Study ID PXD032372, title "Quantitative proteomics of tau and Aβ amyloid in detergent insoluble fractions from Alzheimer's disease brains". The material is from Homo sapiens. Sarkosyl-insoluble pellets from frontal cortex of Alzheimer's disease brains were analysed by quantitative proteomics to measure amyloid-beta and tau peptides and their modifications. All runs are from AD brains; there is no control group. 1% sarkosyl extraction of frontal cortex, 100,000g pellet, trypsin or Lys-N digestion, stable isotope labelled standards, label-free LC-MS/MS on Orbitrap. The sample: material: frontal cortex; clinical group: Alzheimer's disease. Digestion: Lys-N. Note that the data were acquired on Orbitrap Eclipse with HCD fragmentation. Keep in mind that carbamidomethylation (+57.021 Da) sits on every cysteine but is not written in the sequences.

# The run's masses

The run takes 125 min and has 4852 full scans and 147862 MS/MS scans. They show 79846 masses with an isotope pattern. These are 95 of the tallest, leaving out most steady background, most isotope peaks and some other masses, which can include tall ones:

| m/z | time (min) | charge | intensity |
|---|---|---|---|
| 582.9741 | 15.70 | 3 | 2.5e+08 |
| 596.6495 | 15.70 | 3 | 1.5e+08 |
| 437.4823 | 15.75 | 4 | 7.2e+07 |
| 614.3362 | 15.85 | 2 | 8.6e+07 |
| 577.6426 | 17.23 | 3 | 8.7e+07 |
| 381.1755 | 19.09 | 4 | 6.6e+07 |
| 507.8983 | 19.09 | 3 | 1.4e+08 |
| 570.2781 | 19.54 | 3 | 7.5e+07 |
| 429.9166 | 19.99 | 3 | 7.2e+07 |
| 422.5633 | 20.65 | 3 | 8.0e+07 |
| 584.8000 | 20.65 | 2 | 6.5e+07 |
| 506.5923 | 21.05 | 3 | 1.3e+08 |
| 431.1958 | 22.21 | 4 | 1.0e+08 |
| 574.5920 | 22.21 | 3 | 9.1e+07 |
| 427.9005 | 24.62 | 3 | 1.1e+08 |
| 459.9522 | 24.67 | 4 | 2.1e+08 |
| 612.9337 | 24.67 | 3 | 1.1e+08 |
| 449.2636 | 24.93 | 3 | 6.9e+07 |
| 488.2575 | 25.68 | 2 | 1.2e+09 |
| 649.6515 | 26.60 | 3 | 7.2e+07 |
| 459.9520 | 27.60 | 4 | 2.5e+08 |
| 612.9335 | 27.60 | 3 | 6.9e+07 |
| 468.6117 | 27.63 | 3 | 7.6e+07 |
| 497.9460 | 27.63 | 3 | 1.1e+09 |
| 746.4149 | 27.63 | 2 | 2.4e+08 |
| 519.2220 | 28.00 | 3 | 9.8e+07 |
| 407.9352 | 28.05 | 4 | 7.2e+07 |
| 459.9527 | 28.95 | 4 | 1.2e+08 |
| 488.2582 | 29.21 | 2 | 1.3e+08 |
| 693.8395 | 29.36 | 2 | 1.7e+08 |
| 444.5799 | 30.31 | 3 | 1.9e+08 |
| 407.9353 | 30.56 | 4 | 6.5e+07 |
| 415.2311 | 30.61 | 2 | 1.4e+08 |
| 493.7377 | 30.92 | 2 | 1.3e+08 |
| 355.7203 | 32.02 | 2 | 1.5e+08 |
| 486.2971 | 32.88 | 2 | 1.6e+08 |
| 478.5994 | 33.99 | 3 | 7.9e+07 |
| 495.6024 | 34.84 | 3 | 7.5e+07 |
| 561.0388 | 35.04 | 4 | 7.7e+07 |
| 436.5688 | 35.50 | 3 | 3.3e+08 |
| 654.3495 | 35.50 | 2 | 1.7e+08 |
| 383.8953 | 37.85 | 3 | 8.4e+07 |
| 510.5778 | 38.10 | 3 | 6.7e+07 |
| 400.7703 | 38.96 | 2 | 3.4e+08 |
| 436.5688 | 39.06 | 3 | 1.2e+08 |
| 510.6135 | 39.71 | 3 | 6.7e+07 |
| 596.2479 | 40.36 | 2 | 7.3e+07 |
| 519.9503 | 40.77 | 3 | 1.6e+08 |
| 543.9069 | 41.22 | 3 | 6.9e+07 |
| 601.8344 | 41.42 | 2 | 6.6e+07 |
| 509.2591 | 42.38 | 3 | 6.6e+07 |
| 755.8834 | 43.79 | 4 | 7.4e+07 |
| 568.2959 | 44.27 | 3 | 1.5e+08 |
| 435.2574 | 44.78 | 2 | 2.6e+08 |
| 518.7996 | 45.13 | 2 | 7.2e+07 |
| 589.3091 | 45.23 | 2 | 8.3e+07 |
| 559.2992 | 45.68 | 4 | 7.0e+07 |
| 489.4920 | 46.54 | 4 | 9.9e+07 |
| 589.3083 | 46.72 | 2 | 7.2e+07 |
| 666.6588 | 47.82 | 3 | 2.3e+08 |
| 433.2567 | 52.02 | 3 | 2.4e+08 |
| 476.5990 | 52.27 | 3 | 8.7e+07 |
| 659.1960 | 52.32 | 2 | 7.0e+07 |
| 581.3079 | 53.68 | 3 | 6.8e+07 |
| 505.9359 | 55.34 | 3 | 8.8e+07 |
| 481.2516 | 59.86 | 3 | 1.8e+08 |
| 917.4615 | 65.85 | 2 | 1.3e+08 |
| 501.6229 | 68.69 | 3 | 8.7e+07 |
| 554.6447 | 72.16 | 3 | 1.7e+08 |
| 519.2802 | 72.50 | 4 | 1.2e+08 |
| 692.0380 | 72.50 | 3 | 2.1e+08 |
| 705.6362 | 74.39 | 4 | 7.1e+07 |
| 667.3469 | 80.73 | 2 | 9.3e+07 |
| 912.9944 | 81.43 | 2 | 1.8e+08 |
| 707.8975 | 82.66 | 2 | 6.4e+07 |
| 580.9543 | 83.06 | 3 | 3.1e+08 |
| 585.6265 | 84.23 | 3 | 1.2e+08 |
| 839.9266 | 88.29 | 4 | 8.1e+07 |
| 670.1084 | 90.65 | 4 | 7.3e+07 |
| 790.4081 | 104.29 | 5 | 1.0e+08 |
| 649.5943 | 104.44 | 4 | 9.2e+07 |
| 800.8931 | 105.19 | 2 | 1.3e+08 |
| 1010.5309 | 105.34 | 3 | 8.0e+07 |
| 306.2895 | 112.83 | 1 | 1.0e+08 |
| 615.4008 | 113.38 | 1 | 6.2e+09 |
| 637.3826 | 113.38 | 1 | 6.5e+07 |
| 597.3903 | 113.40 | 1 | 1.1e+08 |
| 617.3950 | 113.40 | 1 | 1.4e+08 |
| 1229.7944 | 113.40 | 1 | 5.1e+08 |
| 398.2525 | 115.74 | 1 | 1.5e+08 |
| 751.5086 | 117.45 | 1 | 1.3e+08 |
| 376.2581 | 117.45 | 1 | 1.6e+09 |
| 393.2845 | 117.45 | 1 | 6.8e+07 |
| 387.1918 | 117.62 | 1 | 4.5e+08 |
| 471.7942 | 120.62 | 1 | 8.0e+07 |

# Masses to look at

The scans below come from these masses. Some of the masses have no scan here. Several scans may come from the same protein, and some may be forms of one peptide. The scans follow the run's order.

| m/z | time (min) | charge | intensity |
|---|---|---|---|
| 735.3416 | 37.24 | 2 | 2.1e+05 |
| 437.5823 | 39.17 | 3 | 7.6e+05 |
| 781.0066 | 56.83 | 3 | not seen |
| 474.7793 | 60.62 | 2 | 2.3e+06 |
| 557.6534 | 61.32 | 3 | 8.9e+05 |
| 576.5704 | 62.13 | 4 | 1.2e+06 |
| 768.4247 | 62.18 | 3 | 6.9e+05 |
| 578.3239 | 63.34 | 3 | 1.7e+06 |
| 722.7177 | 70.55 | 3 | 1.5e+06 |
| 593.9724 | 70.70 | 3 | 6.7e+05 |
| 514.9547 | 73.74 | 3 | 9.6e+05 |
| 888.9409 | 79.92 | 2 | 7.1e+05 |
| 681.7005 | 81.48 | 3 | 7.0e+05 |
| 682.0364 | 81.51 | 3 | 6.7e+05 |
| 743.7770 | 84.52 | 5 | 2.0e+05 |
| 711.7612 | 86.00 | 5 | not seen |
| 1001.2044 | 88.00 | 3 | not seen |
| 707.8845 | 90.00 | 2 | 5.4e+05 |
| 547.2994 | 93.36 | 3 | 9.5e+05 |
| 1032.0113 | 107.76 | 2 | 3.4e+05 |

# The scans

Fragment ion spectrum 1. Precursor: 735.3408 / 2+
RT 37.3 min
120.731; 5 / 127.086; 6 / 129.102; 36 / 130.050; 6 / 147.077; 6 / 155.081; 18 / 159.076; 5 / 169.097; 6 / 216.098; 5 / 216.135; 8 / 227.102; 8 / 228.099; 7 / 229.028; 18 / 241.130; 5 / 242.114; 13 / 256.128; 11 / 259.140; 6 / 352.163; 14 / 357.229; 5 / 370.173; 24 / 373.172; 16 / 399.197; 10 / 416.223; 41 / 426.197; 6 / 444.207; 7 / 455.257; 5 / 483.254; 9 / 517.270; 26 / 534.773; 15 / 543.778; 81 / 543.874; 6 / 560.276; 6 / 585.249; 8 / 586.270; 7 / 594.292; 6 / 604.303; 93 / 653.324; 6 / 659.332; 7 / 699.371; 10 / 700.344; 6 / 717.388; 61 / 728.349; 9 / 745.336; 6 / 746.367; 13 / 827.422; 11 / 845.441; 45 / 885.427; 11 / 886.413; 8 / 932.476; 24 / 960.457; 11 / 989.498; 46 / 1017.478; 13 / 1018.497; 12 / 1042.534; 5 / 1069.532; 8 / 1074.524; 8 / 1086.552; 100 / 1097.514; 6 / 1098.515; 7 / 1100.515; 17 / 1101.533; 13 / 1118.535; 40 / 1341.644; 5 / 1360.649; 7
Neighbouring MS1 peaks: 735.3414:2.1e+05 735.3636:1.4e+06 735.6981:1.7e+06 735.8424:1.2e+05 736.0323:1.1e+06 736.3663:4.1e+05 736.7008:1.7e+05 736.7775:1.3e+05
First choice: KQEAELGEPDPEQ [90%]
From: Myosin phosphatase Rho-interacting protein (MPRIP, Q6WCQ1)
Fragment assignments:
373.172  y3
885.427  b8
699.371  b6
585.249  y5
1098.515  b10 isotope
147.077  y1
1097.514  b10
130.050  y1-NH3

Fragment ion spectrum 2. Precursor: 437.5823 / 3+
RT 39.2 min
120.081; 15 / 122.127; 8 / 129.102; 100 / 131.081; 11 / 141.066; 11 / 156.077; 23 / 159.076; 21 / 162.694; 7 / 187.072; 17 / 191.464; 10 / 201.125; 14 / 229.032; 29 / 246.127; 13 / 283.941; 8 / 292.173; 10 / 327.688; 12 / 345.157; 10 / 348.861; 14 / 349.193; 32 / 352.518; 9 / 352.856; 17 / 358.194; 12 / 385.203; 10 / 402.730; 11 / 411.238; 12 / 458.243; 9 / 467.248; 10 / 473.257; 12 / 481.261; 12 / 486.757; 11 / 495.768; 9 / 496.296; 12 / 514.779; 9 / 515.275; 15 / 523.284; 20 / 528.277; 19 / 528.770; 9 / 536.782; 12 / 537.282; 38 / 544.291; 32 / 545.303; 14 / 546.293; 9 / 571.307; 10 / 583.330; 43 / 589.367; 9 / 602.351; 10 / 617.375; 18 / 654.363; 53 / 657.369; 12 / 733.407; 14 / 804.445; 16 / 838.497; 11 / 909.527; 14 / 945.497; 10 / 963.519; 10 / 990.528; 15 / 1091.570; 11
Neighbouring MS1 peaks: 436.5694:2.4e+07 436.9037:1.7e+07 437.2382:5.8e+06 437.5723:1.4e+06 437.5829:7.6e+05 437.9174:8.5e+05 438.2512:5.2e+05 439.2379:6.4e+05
First choice: KCLAALASLRHA [99%]
From: Interleukin enhancer-binding factor 3 (ILF3, Q12906)
Fragment assignments:
654.363  y6
583.330  y5
544.291  b5
909.527  y9
496.296  y4
327.688  y6++
411.238  y8-NH3++
657.369  b6
473.257  b4
838.497  y8
345.157  int CLA
602.351  b11-H2O++
292.173  y5++

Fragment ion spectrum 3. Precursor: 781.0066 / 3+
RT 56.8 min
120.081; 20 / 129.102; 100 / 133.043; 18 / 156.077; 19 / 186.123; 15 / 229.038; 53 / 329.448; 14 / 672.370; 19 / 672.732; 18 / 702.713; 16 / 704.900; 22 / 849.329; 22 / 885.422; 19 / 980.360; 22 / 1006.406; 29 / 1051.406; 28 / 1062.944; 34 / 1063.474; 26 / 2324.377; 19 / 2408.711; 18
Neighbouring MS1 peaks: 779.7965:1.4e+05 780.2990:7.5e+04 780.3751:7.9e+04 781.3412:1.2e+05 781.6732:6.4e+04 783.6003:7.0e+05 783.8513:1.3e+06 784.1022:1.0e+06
First choice: KGDCVECMACSDNTVRAGLTP [90%]
From: Mannose-6-phosphate isomerase (MPI, P34949)
Fragment assignments:
1062.944  b19++
1006.406  b18++
1051.406  b9
849.329  b7
980.360  b8
133.043  immonium C(cam)
186.123  b2

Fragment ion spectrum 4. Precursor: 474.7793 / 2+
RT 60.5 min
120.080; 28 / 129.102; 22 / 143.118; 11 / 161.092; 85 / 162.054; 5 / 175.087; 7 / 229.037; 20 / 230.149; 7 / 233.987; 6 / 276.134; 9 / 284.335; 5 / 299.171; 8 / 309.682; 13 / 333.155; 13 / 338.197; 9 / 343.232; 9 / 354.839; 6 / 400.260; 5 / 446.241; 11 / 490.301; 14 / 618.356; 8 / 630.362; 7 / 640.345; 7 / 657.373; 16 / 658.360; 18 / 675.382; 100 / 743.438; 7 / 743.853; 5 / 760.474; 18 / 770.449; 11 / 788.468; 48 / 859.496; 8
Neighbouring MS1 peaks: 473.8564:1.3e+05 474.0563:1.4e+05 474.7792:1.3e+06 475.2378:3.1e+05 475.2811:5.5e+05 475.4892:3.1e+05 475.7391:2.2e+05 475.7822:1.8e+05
First choice: KTIFQGIAA [99%]
From: 6-phosphogluconate dehydrogenase, decarboxylating (PGD, P52209)
Fragment assignments:
675.382  b6
161.092  y2
788.468  b7
120.080  immonium F
658.360  b6-NH3
760.474  a7
657.373  b6-H2O
490.301  b4
333.155  int FQG
309.682  b5++
446.241  int IFQG
770.449  b7-H2O
338.197  b6++
343.232  b3
276.134  int FQ
618.356  b5
859.496  b8
299.171  int QGI
230.149  b2

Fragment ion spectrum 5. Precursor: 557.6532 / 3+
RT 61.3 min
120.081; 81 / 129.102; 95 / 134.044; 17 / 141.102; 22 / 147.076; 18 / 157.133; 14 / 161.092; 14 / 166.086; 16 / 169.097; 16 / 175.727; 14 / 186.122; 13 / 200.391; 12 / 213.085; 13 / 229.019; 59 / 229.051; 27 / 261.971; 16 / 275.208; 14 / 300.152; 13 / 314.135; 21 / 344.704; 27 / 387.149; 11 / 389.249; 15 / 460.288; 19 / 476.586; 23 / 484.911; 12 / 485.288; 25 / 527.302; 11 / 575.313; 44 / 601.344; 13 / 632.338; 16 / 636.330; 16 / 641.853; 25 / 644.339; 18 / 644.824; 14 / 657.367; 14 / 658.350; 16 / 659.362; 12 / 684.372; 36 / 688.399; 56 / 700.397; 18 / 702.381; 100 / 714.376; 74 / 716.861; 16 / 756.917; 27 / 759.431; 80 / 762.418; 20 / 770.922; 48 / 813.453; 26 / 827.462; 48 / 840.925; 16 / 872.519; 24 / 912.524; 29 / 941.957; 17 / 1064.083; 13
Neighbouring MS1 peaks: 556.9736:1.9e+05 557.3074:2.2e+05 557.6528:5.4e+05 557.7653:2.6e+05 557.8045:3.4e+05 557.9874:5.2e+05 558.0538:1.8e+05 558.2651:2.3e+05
First choice: KLFPDTPLALDANKK [99%]
From: Interleukin enhancer-binding factor 3 (ILF3, Q12906)
Fragment assignments:
702.381  b6
129.102  y1-H2O
120.081  immonium F
759.431  y7
688.399  y6
575.313  y5
684.372  b6-H2O
912.524  b8
344.704  y6++
641.853  b12++
485.288  y9++
872.519  y8
314.135  int PDT
460.288  y4
389.249  b3
275.208  y2
186.122  b3-H2O++
601.344  b5
213.085  int PD
527.302  y10-NH3++

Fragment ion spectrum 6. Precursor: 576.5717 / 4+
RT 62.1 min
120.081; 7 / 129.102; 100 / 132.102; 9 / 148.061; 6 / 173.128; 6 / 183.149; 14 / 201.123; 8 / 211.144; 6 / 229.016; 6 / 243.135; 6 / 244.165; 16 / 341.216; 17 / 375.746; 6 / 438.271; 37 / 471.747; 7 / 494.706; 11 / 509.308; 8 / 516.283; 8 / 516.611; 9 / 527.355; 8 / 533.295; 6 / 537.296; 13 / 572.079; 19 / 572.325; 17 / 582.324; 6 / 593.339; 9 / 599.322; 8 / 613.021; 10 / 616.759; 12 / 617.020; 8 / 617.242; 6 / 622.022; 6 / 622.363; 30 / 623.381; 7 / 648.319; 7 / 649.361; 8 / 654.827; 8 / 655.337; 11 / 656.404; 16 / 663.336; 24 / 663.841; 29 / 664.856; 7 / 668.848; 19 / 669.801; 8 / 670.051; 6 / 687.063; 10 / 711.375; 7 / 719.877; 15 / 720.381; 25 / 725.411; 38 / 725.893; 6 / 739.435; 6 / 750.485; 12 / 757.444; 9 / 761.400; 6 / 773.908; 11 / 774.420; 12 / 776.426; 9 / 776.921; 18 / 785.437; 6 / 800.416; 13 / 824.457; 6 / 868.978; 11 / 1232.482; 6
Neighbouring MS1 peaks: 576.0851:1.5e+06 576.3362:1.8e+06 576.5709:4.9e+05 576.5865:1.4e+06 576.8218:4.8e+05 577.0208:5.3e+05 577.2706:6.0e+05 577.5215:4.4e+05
First choice: KVLSVETPLSIQAHPNKELAE [90%]
From: Mannose-6-phosphate isomerase (MPI, P34949)
Fragment assignments:
572.079  prec-H2O++++
668.848  y12++
572.325  b16+++
656.404  b6
800.416  y7
773.908  y14++
757.444  b7
516.283  y14+++
527.355  b5
739.435  b7-H2O
211.144  b2-NH3
148.061  y1
Likely co-fragmented peptide: KDIIRQPSEEEIIKLAPPPK (4+, m/z 576.08): y2 244.165, y3 341.216, y4 438.271, y5 509.308, y7 750.485

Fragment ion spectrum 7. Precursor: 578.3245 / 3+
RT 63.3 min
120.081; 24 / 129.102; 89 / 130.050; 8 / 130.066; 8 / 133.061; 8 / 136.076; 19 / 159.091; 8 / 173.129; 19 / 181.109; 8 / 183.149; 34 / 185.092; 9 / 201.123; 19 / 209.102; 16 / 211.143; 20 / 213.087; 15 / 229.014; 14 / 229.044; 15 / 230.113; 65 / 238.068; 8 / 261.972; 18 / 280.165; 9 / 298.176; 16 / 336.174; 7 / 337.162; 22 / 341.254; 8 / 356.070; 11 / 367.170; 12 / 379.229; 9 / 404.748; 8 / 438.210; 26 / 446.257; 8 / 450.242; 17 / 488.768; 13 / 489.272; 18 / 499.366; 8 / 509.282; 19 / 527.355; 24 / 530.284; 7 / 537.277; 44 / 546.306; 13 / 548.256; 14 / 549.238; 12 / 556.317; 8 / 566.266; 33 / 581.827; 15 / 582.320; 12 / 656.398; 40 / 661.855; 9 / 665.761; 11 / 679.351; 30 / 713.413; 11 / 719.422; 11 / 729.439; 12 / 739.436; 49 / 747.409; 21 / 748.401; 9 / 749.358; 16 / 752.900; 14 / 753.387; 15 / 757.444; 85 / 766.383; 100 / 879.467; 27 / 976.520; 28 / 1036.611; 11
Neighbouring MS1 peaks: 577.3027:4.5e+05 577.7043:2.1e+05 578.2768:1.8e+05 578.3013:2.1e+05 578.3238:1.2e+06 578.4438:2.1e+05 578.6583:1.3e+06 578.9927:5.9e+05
Against scan 6, the neutral mass is about 570.31 Da lighter. The peaks in common include that scan's b5, b6 and b7. Moved by the same mass: that scan's y7 to 230.113 (y2 here).
First choice: KVLSVETPLSIQAHPN [99%]
From: Mannose-6-phosphate isomerase (MPI, P34949)
Fragment assignments:
766.383  y7
757.444  b7
230.113  y2
739.436  b7-H2O
656.398  b6
566.266  y5
679.351  y6
976.520  y9
879.467  y8
438.210  y4
527.355  b5
337.162  int QAH
211.143  b2-NH3
173.129  int LS-CO
201.123  int LS
749.358  y7-NH3
209.102  int AH
298.176  int PLS
213.087  y2-NH3
488.768  y9++
549.238  y5-NH3
367.170  y3
1036.611  b10-H2O
379.229  b7++
280.165  int PLS-H2O
181.109  int AH-CO
341.254  b3
133.061  y1
530.284  y10-H2O++

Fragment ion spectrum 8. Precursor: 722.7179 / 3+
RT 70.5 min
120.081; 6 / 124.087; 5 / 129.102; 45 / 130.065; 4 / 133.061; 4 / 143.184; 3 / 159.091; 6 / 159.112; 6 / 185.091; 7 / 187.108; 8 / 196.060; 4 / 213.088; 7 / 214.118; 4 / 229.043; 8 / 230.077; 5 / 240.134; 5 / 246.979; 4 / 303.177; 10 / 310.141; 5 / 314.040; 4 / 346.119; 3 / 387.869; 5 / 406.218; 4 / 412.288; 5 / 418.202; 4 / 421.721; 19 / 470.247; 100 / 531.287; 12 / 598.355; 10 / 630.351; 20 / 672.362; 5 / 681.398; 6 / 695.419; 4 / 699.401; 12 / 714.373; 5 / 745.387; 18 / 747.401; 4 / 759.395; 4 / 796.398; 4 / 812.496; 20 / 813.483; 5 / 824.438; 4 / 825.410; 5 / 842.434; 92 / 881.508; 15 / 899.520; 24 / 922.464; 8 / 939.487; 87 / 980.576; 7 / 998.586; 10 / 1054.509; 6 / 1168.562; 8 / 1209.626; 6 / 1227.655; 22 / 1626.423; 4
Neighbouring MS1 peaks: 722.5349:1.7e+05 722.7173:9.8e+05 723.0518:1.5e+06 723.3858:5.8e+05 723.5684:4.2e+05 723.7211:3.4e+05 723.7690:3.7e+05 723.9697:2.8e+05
First choice: KVLAGETLSVNDPPDVLDRQ [99%]
From: Interleukin enhancer-binding factor 3 (ILF3, Q12906)
Fragment assignments:
470.247  y8++
842.434  y7
939.487  y8
899.520  b9
1227.655  b12
630.351  y5
421.721  y7++
745.387  y6
881.508  b9-H2O
699.401  b7
531.287  y4
998.586  b10
303.177  y2
598.355  b6
187.108  int SV
922.464  y8-NH3
1168.562  y10
980.576  b10-H2O
185.091  int DP-CO
213.088  int DP
159.112  int SV-CO
681.398  b7-H2O
1054.509  y9
825.410  y7-NH3
412.288  b4
310.141  int DPP
230.077  int ND
214.118  int VN
418.202  y3

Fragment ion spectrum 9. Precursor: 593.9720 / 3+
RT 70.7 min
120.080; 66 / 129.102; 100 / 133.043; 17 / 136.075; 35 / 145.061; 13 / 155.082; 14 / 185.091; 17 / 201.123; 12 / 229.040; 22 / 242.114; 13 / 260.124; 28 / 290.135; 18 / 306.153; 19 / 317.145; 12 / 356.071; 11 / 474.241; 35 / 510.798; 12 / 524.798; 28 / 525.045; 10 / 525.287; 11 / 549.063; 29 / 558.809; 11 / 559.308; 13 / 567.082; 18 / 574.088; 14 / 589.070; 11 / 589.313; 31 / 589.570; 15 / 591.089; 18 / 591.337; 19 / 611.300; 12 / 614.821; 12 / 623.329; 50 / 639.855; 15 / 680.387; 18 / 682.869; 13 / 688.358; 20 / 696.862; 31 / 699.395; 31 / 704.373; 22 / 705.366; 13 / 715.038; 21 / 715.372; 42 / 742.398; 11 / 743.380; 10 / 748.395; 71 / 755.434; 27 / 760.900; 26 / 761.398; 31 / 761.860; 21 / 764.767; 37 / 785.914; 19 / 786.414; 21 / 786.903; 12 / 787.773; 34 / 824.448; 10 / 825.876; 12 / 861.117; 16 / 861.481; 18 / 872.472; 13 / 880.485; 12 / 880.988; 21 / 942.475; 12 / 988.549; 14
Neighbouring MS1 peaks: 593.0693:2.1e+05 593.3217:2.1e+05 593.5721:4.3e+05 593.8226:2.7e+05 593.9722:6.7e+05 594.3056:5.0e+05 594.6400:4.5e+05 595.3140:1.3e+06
First choice: KRELFSNLQEFAGPSG [90%]
From: Thiol S-methyltransferase TMT1A (TMT1A, Q9H8H3)
Fragment assignments:
120.080  immonium F
623.329  b10++
761.398  b13++ isotope
696.862  b11++
260.124  y3
760.900  b13++
688.358  b11-NH3++
988.549  b8
145.061  y2-H2O
242.114  y3-H2O
559.308  b9++ isotope
614.821  b10-NH3++
317.145  y4
558.809  b9++

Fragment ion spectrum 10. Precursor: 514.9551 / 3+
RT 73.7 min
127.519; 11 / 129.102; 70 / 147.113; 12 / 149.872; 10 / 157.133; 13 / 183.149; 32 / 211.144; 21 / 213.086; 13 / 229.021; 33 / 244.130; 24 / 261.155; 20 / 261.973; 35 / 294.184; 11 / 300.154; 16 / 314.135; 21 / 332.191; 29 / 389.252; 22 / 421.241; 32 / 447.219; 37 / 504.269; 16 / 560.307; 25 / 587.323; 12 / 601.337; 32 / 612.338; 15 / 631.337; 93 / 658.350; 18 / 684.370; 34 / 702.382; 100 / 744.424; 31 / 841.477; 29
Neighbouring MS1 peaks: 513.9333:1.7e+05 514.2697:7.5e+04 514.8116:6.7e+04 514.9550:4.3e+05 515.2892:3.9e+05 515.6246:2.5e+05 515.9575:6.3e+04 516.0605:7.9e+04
Relative to scan 5, the neutral mass is about 128.09 Da lighter. The peaks in common include scan 5's b3, b5 and b6. Shifted by that mass: scan 5's y2 to 147.113 (y1 here), y4 to 332.191 (y3 here), y5 to 447.219 (y4 here), y6 to 560.307 (y5 here), y7 to 631.337 (y6 here).
First choice: KLFPDTPLALDANK [99%]
From: Interleukin enhancer-binding factor 3 (ILF3, Q12906)
Fragment assignments:
702.382  b6
631.337  y6
129.102  y1-H2O
447.219  y4
684.370  b6-H2O
601.337  b5
421.241  y8++
183.149  int PL-CO
744.424  y7
332.191  y3
841.477  y8
560.307  y5
244.130  y2-NH3
389.252  b3
211.144  int PL
314.135  int PDT
261.155  y2
300.154  int ALD
213.086  int PD
147.113  y1

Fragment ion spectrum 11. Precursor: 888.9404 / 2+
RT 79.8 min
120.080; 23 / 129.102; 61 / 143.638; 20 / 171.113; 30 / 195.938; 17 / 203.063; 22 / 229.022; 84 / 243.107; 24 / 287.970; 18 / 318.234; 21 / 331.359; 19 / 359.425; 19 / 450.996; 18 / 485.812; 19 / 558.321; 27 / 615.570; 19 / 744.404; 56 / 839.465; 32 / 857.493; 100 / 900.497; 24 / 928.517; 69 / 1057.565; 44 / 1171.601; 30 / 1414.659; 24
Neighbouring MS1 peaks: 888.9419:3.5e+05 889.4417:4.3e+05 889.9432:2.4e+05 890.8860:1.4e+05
First choice: KTLSQWIAENQDSLGS [90%]
From: Mannose-6-phosphate isomerase (MPI, P34949)
Fragment assignments:
857.493  b7
928.517  b8
744.404  b6
1057.565  b9
839.465  b7-H2O
171.113  int LG
1171.601  b10
558.321  b5
243.107  int NQ

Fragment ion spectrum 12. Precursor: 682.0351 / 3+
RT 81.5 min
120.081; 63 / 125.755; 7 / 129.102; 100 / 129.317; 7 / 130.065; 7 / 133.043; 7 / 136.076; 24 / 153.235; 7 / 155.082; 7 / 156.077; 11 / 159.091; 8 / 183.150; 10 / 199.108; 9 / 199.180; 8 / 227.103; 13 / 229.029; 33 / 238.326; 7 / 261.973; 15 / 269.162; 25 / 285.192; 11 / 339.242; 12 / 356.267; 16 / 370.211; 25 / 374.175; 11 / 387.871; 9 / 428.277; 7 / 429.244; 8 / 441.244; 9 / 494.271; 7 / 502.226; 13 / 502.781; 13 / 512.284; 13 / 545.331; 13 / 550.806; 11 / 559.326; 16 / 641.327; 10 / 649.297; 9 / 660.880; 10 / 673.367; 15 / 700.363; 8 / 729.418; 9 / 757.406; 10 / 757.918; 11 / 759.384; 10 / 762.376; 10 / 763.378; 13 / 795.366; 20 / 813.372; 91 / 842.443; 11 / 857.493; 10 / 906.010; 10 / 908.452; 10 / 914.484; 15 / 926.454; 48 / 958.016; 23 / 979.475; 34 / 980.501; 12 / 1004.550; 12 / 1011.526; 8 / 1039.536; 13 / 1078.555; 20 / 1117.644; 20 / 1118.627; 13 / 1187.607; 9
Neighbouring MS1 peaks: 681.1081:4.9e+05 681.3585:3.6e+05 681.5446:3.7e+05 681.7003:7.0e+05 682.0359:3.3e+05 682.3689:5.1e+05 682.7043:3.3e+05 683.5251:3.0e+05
First choice: KKVPEFQFLIGDEAATHL via the M+1 peak [99%]
From: Mannose-6-phosphate isomerase (MPI, P34949)
Fragment assignments:
129.102  b2++
813.372  y8
120.081  immonium F
926.454  y9
370.211  y3
269.162  y2
958.016  y17++
795.366  y8-H2O
1117.644  b9
559.326  b9++
356.267  b3
502.781  b8++
502.226  int PEFQ
1039.536  y10
227.103  int PE
512.284  y5
1004.550  b8
339.242  b3-NH3
550.806  b9-NH3++
908.452  y9-H2O
757.406  b13-H2O++
641.327  y6
857.493  b7
649.297  int PEFQF
199.108  int PE-CO
441.244  y4
729.418  b6
429.244  b7++
494.271  y5-H2O

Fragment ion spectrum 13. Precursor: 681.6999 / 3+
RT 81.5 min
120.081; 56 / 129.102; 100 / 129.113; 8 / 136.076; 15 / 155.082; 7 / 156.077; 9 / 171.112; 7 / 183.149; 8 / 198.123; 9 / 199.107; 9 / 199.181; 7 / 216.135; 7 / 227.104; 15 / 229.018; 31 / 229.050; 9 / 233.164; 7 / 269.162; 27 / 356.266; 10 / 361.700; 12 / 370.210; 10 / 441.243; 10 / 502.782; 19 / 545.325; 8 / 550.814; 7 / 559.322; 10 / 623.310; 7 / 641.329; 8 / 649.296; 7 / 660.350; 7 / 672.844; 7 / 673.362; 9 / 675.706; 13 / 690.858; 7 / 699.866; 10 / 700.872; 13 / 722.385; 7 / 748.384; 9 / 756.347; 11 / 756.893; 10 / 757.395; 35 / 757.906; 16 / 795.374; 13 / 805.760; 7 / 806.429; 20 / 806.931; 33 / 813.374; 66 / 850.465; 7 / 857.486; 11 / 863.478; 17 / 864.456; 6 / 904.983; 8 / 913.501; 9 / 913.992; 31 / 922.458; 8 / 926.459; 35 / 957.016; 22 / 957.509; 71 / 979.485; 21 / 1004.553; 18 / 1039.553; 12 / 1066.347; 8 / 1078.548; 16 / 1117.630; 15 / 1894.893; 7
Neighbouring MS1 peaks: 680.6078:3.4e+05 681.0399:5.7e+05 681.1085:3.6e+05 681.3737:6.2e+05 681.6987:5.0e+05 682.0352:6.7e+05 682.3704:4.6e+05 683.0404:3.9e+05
First choice: KKVPEFQFLIGDEAATHL [99%]
From: Mannose-6-phosphate isomerase (MPI, P34949)
Fragment assignments:
129.102  b2++
813.374  y8
120.081  immonium F
757.395  b13-H2O++
926.459  y9
269.162  y2
502.782  b8++
1004.553  b8
757.906  b13-NH3++
1117.630  b9
227.104  int PE
795.374  y8-H2O
675.706  prec-H2O+++
1039.553  y10
857.486  b7
756.347  y7
370.210  y3
356.266  b3
559.322  b9++
441.243  y4
199.107  int PE-CO
641.329  y6
550.814  b9-NH3++
649.296  int PEFQF
171.112  int IG
623.310  y6-H2O

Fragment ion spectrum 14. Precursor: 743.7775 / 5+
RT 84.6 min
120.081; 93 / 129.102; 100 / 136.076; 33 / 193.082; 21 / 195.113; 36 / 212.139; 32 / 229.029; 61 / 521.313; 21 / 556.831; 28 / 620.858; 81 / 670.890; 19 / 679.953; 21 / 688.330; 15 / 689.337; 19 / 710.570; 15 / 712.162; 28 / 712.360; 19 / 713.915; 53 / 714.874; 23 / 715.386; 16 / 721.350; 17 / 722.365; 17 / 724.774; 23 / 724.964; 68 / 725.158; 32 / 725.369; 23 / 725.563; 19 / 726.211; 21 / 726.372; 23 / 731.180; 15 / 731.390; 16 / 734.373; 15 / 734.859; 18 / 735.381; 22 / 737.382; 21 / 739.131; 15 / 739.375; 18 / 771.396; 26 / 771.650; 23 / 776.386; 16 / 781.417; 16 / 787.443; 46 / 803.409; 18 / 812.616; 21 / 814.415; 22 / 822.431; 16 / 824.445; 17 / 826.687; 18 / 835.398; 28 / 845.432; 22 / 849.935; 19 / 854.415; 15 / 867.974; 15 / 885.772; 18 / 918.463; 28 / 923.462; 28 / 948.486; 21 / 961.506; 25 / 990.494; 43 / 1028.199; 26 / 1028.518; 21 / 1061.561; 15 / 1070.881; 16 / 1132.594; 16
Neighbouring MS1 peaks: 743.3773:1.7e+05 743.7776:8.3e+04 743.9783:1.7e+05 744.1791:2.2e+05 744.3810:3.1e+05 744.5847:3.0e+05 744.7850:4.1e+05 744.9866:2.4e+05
First choice: KTNTNEFLIDVDKGENYCFSVQAVIPSRTVNR [90%]
From: Tissue factor (F3, P13726)
Fragment assignments:
120.081  immonium F
620.858  y11++
713.915  y13++
787.443  y14++
136.076  immonium Y
212.139  b2-H2O
556.831  y10++
835.398  b7
948.486  b8
521.313  y9++
715.386  y6-NH3
1061.561  b9
688.330  b6

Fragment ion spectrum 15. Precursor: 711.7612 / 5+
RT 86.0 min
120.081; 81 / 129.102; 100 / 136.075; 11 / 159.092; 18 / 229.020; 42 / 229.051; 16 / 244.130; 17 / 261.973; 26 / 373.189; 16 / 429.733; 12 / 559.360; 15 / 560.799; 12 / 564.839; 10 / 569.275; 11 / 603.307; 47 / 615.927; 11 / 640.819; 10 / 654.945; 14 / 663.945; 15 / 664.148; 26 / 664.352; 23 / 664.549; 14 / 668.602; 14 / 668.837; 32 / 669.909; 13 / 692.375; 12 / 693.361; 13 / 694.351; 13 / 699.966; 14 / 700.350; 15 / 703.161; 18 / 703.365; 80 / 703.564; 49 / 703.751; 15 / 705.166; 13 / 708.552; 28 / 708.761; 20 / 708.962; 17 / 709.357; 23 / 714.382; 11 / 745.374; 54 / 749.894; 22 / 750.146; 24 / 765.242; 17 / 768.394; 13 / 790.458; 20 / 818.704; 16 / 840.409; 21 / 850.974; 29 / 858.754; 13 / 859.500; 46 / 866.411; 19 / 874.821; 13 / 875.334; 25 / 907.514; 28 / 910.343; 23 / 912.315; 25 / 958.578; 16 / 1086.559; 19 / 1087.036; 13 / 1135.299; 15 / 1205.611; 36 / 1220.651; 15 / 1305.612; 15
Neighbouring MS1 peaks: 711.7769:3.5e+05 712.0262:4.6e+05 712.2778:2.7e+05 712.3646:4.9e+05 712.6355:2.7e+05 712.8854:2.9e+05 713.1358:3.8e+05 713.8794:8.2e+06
First choice: KGILFVGSGVSGGEEGARYGPSLMPGGNKEAWPHI [60%] or anything else [40%]
From: 6-phosphogluconate dehydrogenase, decarboxylating (PGD, P52209), if the peptide is right
Fragment assignments:
120.081  immonium F
603.307  y11++
859.500  b9
1205.611  y11
668.837  y12++
709.357  b15++
866.411  y25+++
159.092  immonium W
244.130  int VGS
958.578  b10
559.360  b5
694.351  y19+++
136.075  immonium Y

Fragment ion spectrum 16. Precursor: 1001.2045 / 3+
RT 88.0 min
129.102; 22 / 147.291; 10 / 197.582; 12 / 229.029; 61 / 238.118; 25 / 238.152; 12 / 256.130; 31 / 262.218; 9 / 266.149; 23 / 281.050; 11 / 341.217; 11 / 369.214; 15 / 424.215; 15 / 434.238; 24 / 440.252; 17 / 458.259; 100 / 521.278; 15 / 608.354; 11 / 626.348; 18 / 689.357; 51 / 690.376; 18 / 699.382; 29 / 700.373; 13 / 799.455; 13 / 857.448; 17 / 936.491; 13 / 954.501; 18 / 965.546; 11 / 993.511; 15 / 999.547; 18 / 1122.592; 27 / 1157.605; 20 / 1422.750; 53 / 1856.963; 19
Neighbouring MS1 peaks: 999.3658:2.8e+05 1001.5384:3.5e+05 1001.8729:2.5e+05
First choice: KEAGGGVTVTVTGPPAPPAPAPPAPSAPAPGTLA [60%] or anything else [40%]
From: Voltage-dependent calcium channel gamma-8 subunit (CACNG8, Q8WXS5), if the peptide is right
Fragment assignments:
458.259  y5
1422.750  b16
256.130  int TGP
238.118  int TGP-H2O
434.238  int PAPPA
266.149  int PPA
1157.605  b13
626.348  y7
999.547  b11
440.252  y5-H2O
369.214  int PGTL
424.215  int PAPSA
700.373  b8

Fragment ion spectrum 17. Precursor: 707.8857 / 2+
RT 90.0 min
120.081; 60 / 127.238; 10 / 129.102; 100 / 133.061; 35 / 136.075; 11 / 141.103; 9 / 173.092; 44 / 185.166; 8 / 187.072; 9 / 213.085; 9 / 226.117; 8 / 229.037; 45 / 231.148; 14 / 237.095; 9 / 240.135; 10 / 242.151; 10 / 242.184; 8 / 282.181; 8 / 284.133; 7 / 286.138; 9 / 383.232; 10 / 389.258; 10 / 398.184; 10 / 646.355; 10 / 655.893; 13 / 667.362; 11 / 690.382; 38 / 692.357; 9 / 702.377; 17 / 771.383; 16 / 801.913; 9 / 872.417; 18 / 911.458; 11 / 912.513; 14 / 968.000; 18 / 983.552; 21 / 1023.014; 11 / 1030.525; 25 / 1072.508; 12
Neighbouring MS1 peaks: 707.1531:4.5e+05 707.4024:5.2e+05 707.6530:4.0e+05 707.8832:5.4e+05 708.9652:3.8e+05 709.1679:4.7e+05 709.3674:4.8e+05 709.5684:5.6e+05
Compared with scan 5, the neutral mass is about 256.18 Da lighter. The peaks in common include scan 5's b3, b6 and b8.
First choice: KLFPDTPLALDAN [90%]
From: Interleukin enhancer-binding factor 3 (ILF3, Q12906)
Fragment assignments:
120.081  immonium F
133.061  y1
983.552  b9
702.377  b6
912.513  b8
911.458  y9-H2O
389.258  b3
187.072  y2-NH3
242.184  b2
282.181  int PLA

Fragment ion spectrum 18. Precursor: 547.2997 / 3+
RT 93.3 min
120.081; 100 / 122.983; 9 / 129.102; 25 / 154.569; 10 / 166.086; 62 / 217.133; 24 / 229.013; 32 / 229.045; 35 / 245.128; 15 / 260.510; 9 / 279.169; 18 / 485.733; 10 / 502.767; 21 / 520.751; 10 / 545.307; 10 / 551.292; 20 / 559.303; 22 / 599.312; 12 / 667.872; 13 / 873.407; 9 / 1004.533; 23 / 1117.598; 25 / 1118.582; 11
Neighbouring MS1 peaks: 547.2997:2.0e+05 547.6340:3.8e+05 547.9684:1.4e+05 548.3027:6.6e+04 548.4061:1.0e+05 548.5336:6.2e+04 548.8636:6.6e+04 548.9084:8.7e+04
First choice: KVKDTFNGNLPFLF [90%]
From: Mannose-6-phosphate isomerase (MPI, P34949)
Fragment assignments:
120.081  immonium F
166.086  y1
1117.598  b10
217.133  int PF-CO
559.303  b10++
502.767  b9++
279.169  y2
245.128  int PF
599.312  b11-NH3++

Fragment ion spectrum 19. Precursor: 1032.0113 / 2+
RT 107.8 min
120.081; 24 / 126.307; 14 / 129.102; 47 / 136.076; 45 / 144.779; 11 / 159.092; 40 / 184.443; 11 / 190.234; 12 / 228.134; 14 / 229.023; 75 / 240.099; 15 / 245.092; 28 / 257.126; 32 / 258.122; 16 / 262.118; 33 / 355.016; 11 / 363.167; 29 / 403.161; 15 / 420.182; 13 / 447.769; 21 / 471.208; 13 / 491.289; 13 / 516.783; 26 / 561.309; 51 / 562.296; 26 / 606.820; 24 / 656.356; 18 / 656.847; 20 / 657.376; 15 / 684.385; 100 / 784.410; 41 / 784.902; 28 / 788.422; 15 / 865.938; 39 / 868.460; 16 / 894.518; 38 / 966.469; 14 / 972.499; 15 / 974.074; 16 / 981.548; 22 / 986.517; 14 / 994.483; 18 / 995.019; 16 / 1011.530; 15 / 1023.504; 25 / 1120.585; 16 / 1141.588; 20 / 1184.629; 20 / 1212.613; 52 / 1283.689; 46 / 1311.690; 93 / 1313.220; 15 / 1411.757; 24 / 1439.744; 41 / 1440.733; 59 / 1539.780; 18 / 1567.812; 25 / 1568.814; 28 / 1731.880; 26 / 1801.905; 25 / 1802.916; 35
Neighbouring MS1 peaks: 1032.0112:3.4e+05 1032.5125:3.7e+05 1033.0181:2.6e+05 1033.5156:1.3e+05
First choice: [+42.0106]-AAPRVFPLSCAVQQYAWG [99%]
From: Mannose-6-phosphate isomerase (MPI, P34949)
Fragment assignments:
684.385  b6
1311.690  b12
1212.613  b11
1283.689  a12
136.076  immonium Y
784.410  b14++
1439.744  b13
159.092  immonium W
865.938  b15++
894.518  b8
1802.916  b16 isotope
262.118  y2
257.126  int QQ
363.167  int QYA
1568.814  b14 isotope
562.296  b10-H2O++
1567.812  b14
1801.905  b16
1023.504  prec-NH3++
120.081  immonium F
606.820  b11++
1411.757  a13
981.548  b9
1184.629  a11
1141.588  b10
656.356  b12++
994.483  b17++
258.122  int AW
966.469  y17-H2O++
228.134  int VQ
491.289  b9++

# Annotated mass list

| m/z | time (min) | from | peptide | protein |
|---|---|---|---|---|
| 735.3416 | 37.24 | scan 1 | KQEAELGEPDPEQ | MPRIP |
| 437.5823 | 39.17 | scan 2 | KCLAALASLRHA | ILF3 |
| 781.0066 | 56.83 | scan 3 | KGDCVECMACSDNTVRAGLTP | MPI |
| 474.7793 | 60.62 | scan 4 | KTIFQGIAA | PGD |
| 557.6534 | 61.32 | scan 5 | KLFPDTPLALDANKK | ILF3 |
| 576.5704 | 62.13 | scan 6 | KVLSVETPLSIQAHPNKELAE | MPI |
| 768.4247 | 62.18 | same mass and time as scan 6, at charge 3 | KVLSVETPLSIQAHPNKELAE | MPI |
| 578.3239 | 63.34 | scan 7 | KVLSVETPLSIQAHPN | MPI |
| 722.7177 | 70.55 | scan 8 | KVLAGETLSVNDPPDVLDRQ | ILF3 |
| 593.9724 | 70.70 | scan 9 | KRELFSNLQEFAGPSG | TMT1A |
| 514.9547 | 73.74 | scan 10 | KLFPDTPLALDANK | ILF3 |
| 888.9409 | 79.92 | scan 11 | KTLSQWIAENQDSLGS | MPI |
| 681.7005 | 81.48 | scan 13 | KKVPEFQFLIGDEAATHL | MPI |
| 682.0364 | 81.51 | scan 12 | KKVPEFQFLIGDEAATHL via the M+1 peak | MPI |
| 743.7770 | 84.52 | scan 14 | KTNTNEFLIDVDKGENYCFSVQAVIPSRTVNR | F3 |
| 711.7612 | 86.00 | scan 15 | KGILFVGSGVSGGEEGARYGPSLMPGGNKEAWPHI (uncertain) | PGD, if the peptide is right |
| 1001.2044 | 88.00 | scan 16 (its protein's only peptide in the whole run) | KEAGGGVTVTVTGPPAPPAPAPPAPSAPAPGTLA (uncertain) | CACNG8, if the peptide is right (rests on one peptide) |
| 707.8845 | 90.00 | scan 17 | KLFPDTPLALDAN | ILF3 |
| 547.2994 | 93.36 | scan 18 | KVKDTFNGNLPFLF | MPI |
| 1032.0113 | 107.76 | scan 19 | [+42.0106]-AAPRVFPLSCAVQQYAWG | MPI |

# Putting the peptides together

- Scans 2, 5, 8, 10 and 17: 5 peptides of Interleukin enhancer-binding factor 3 (ILF3, Q12906). These scans cover residues 182-213 and 587-601 of its 894 residues.
- Scans 3, 6, 7, 11, 12, 13, 18 and 19: 7 peptides of Mannose-6-phosphate isomerase (MPI, P34949). These scans cover residues 2-19, 69-119, 162-179 and 280-300 of its 423 residues.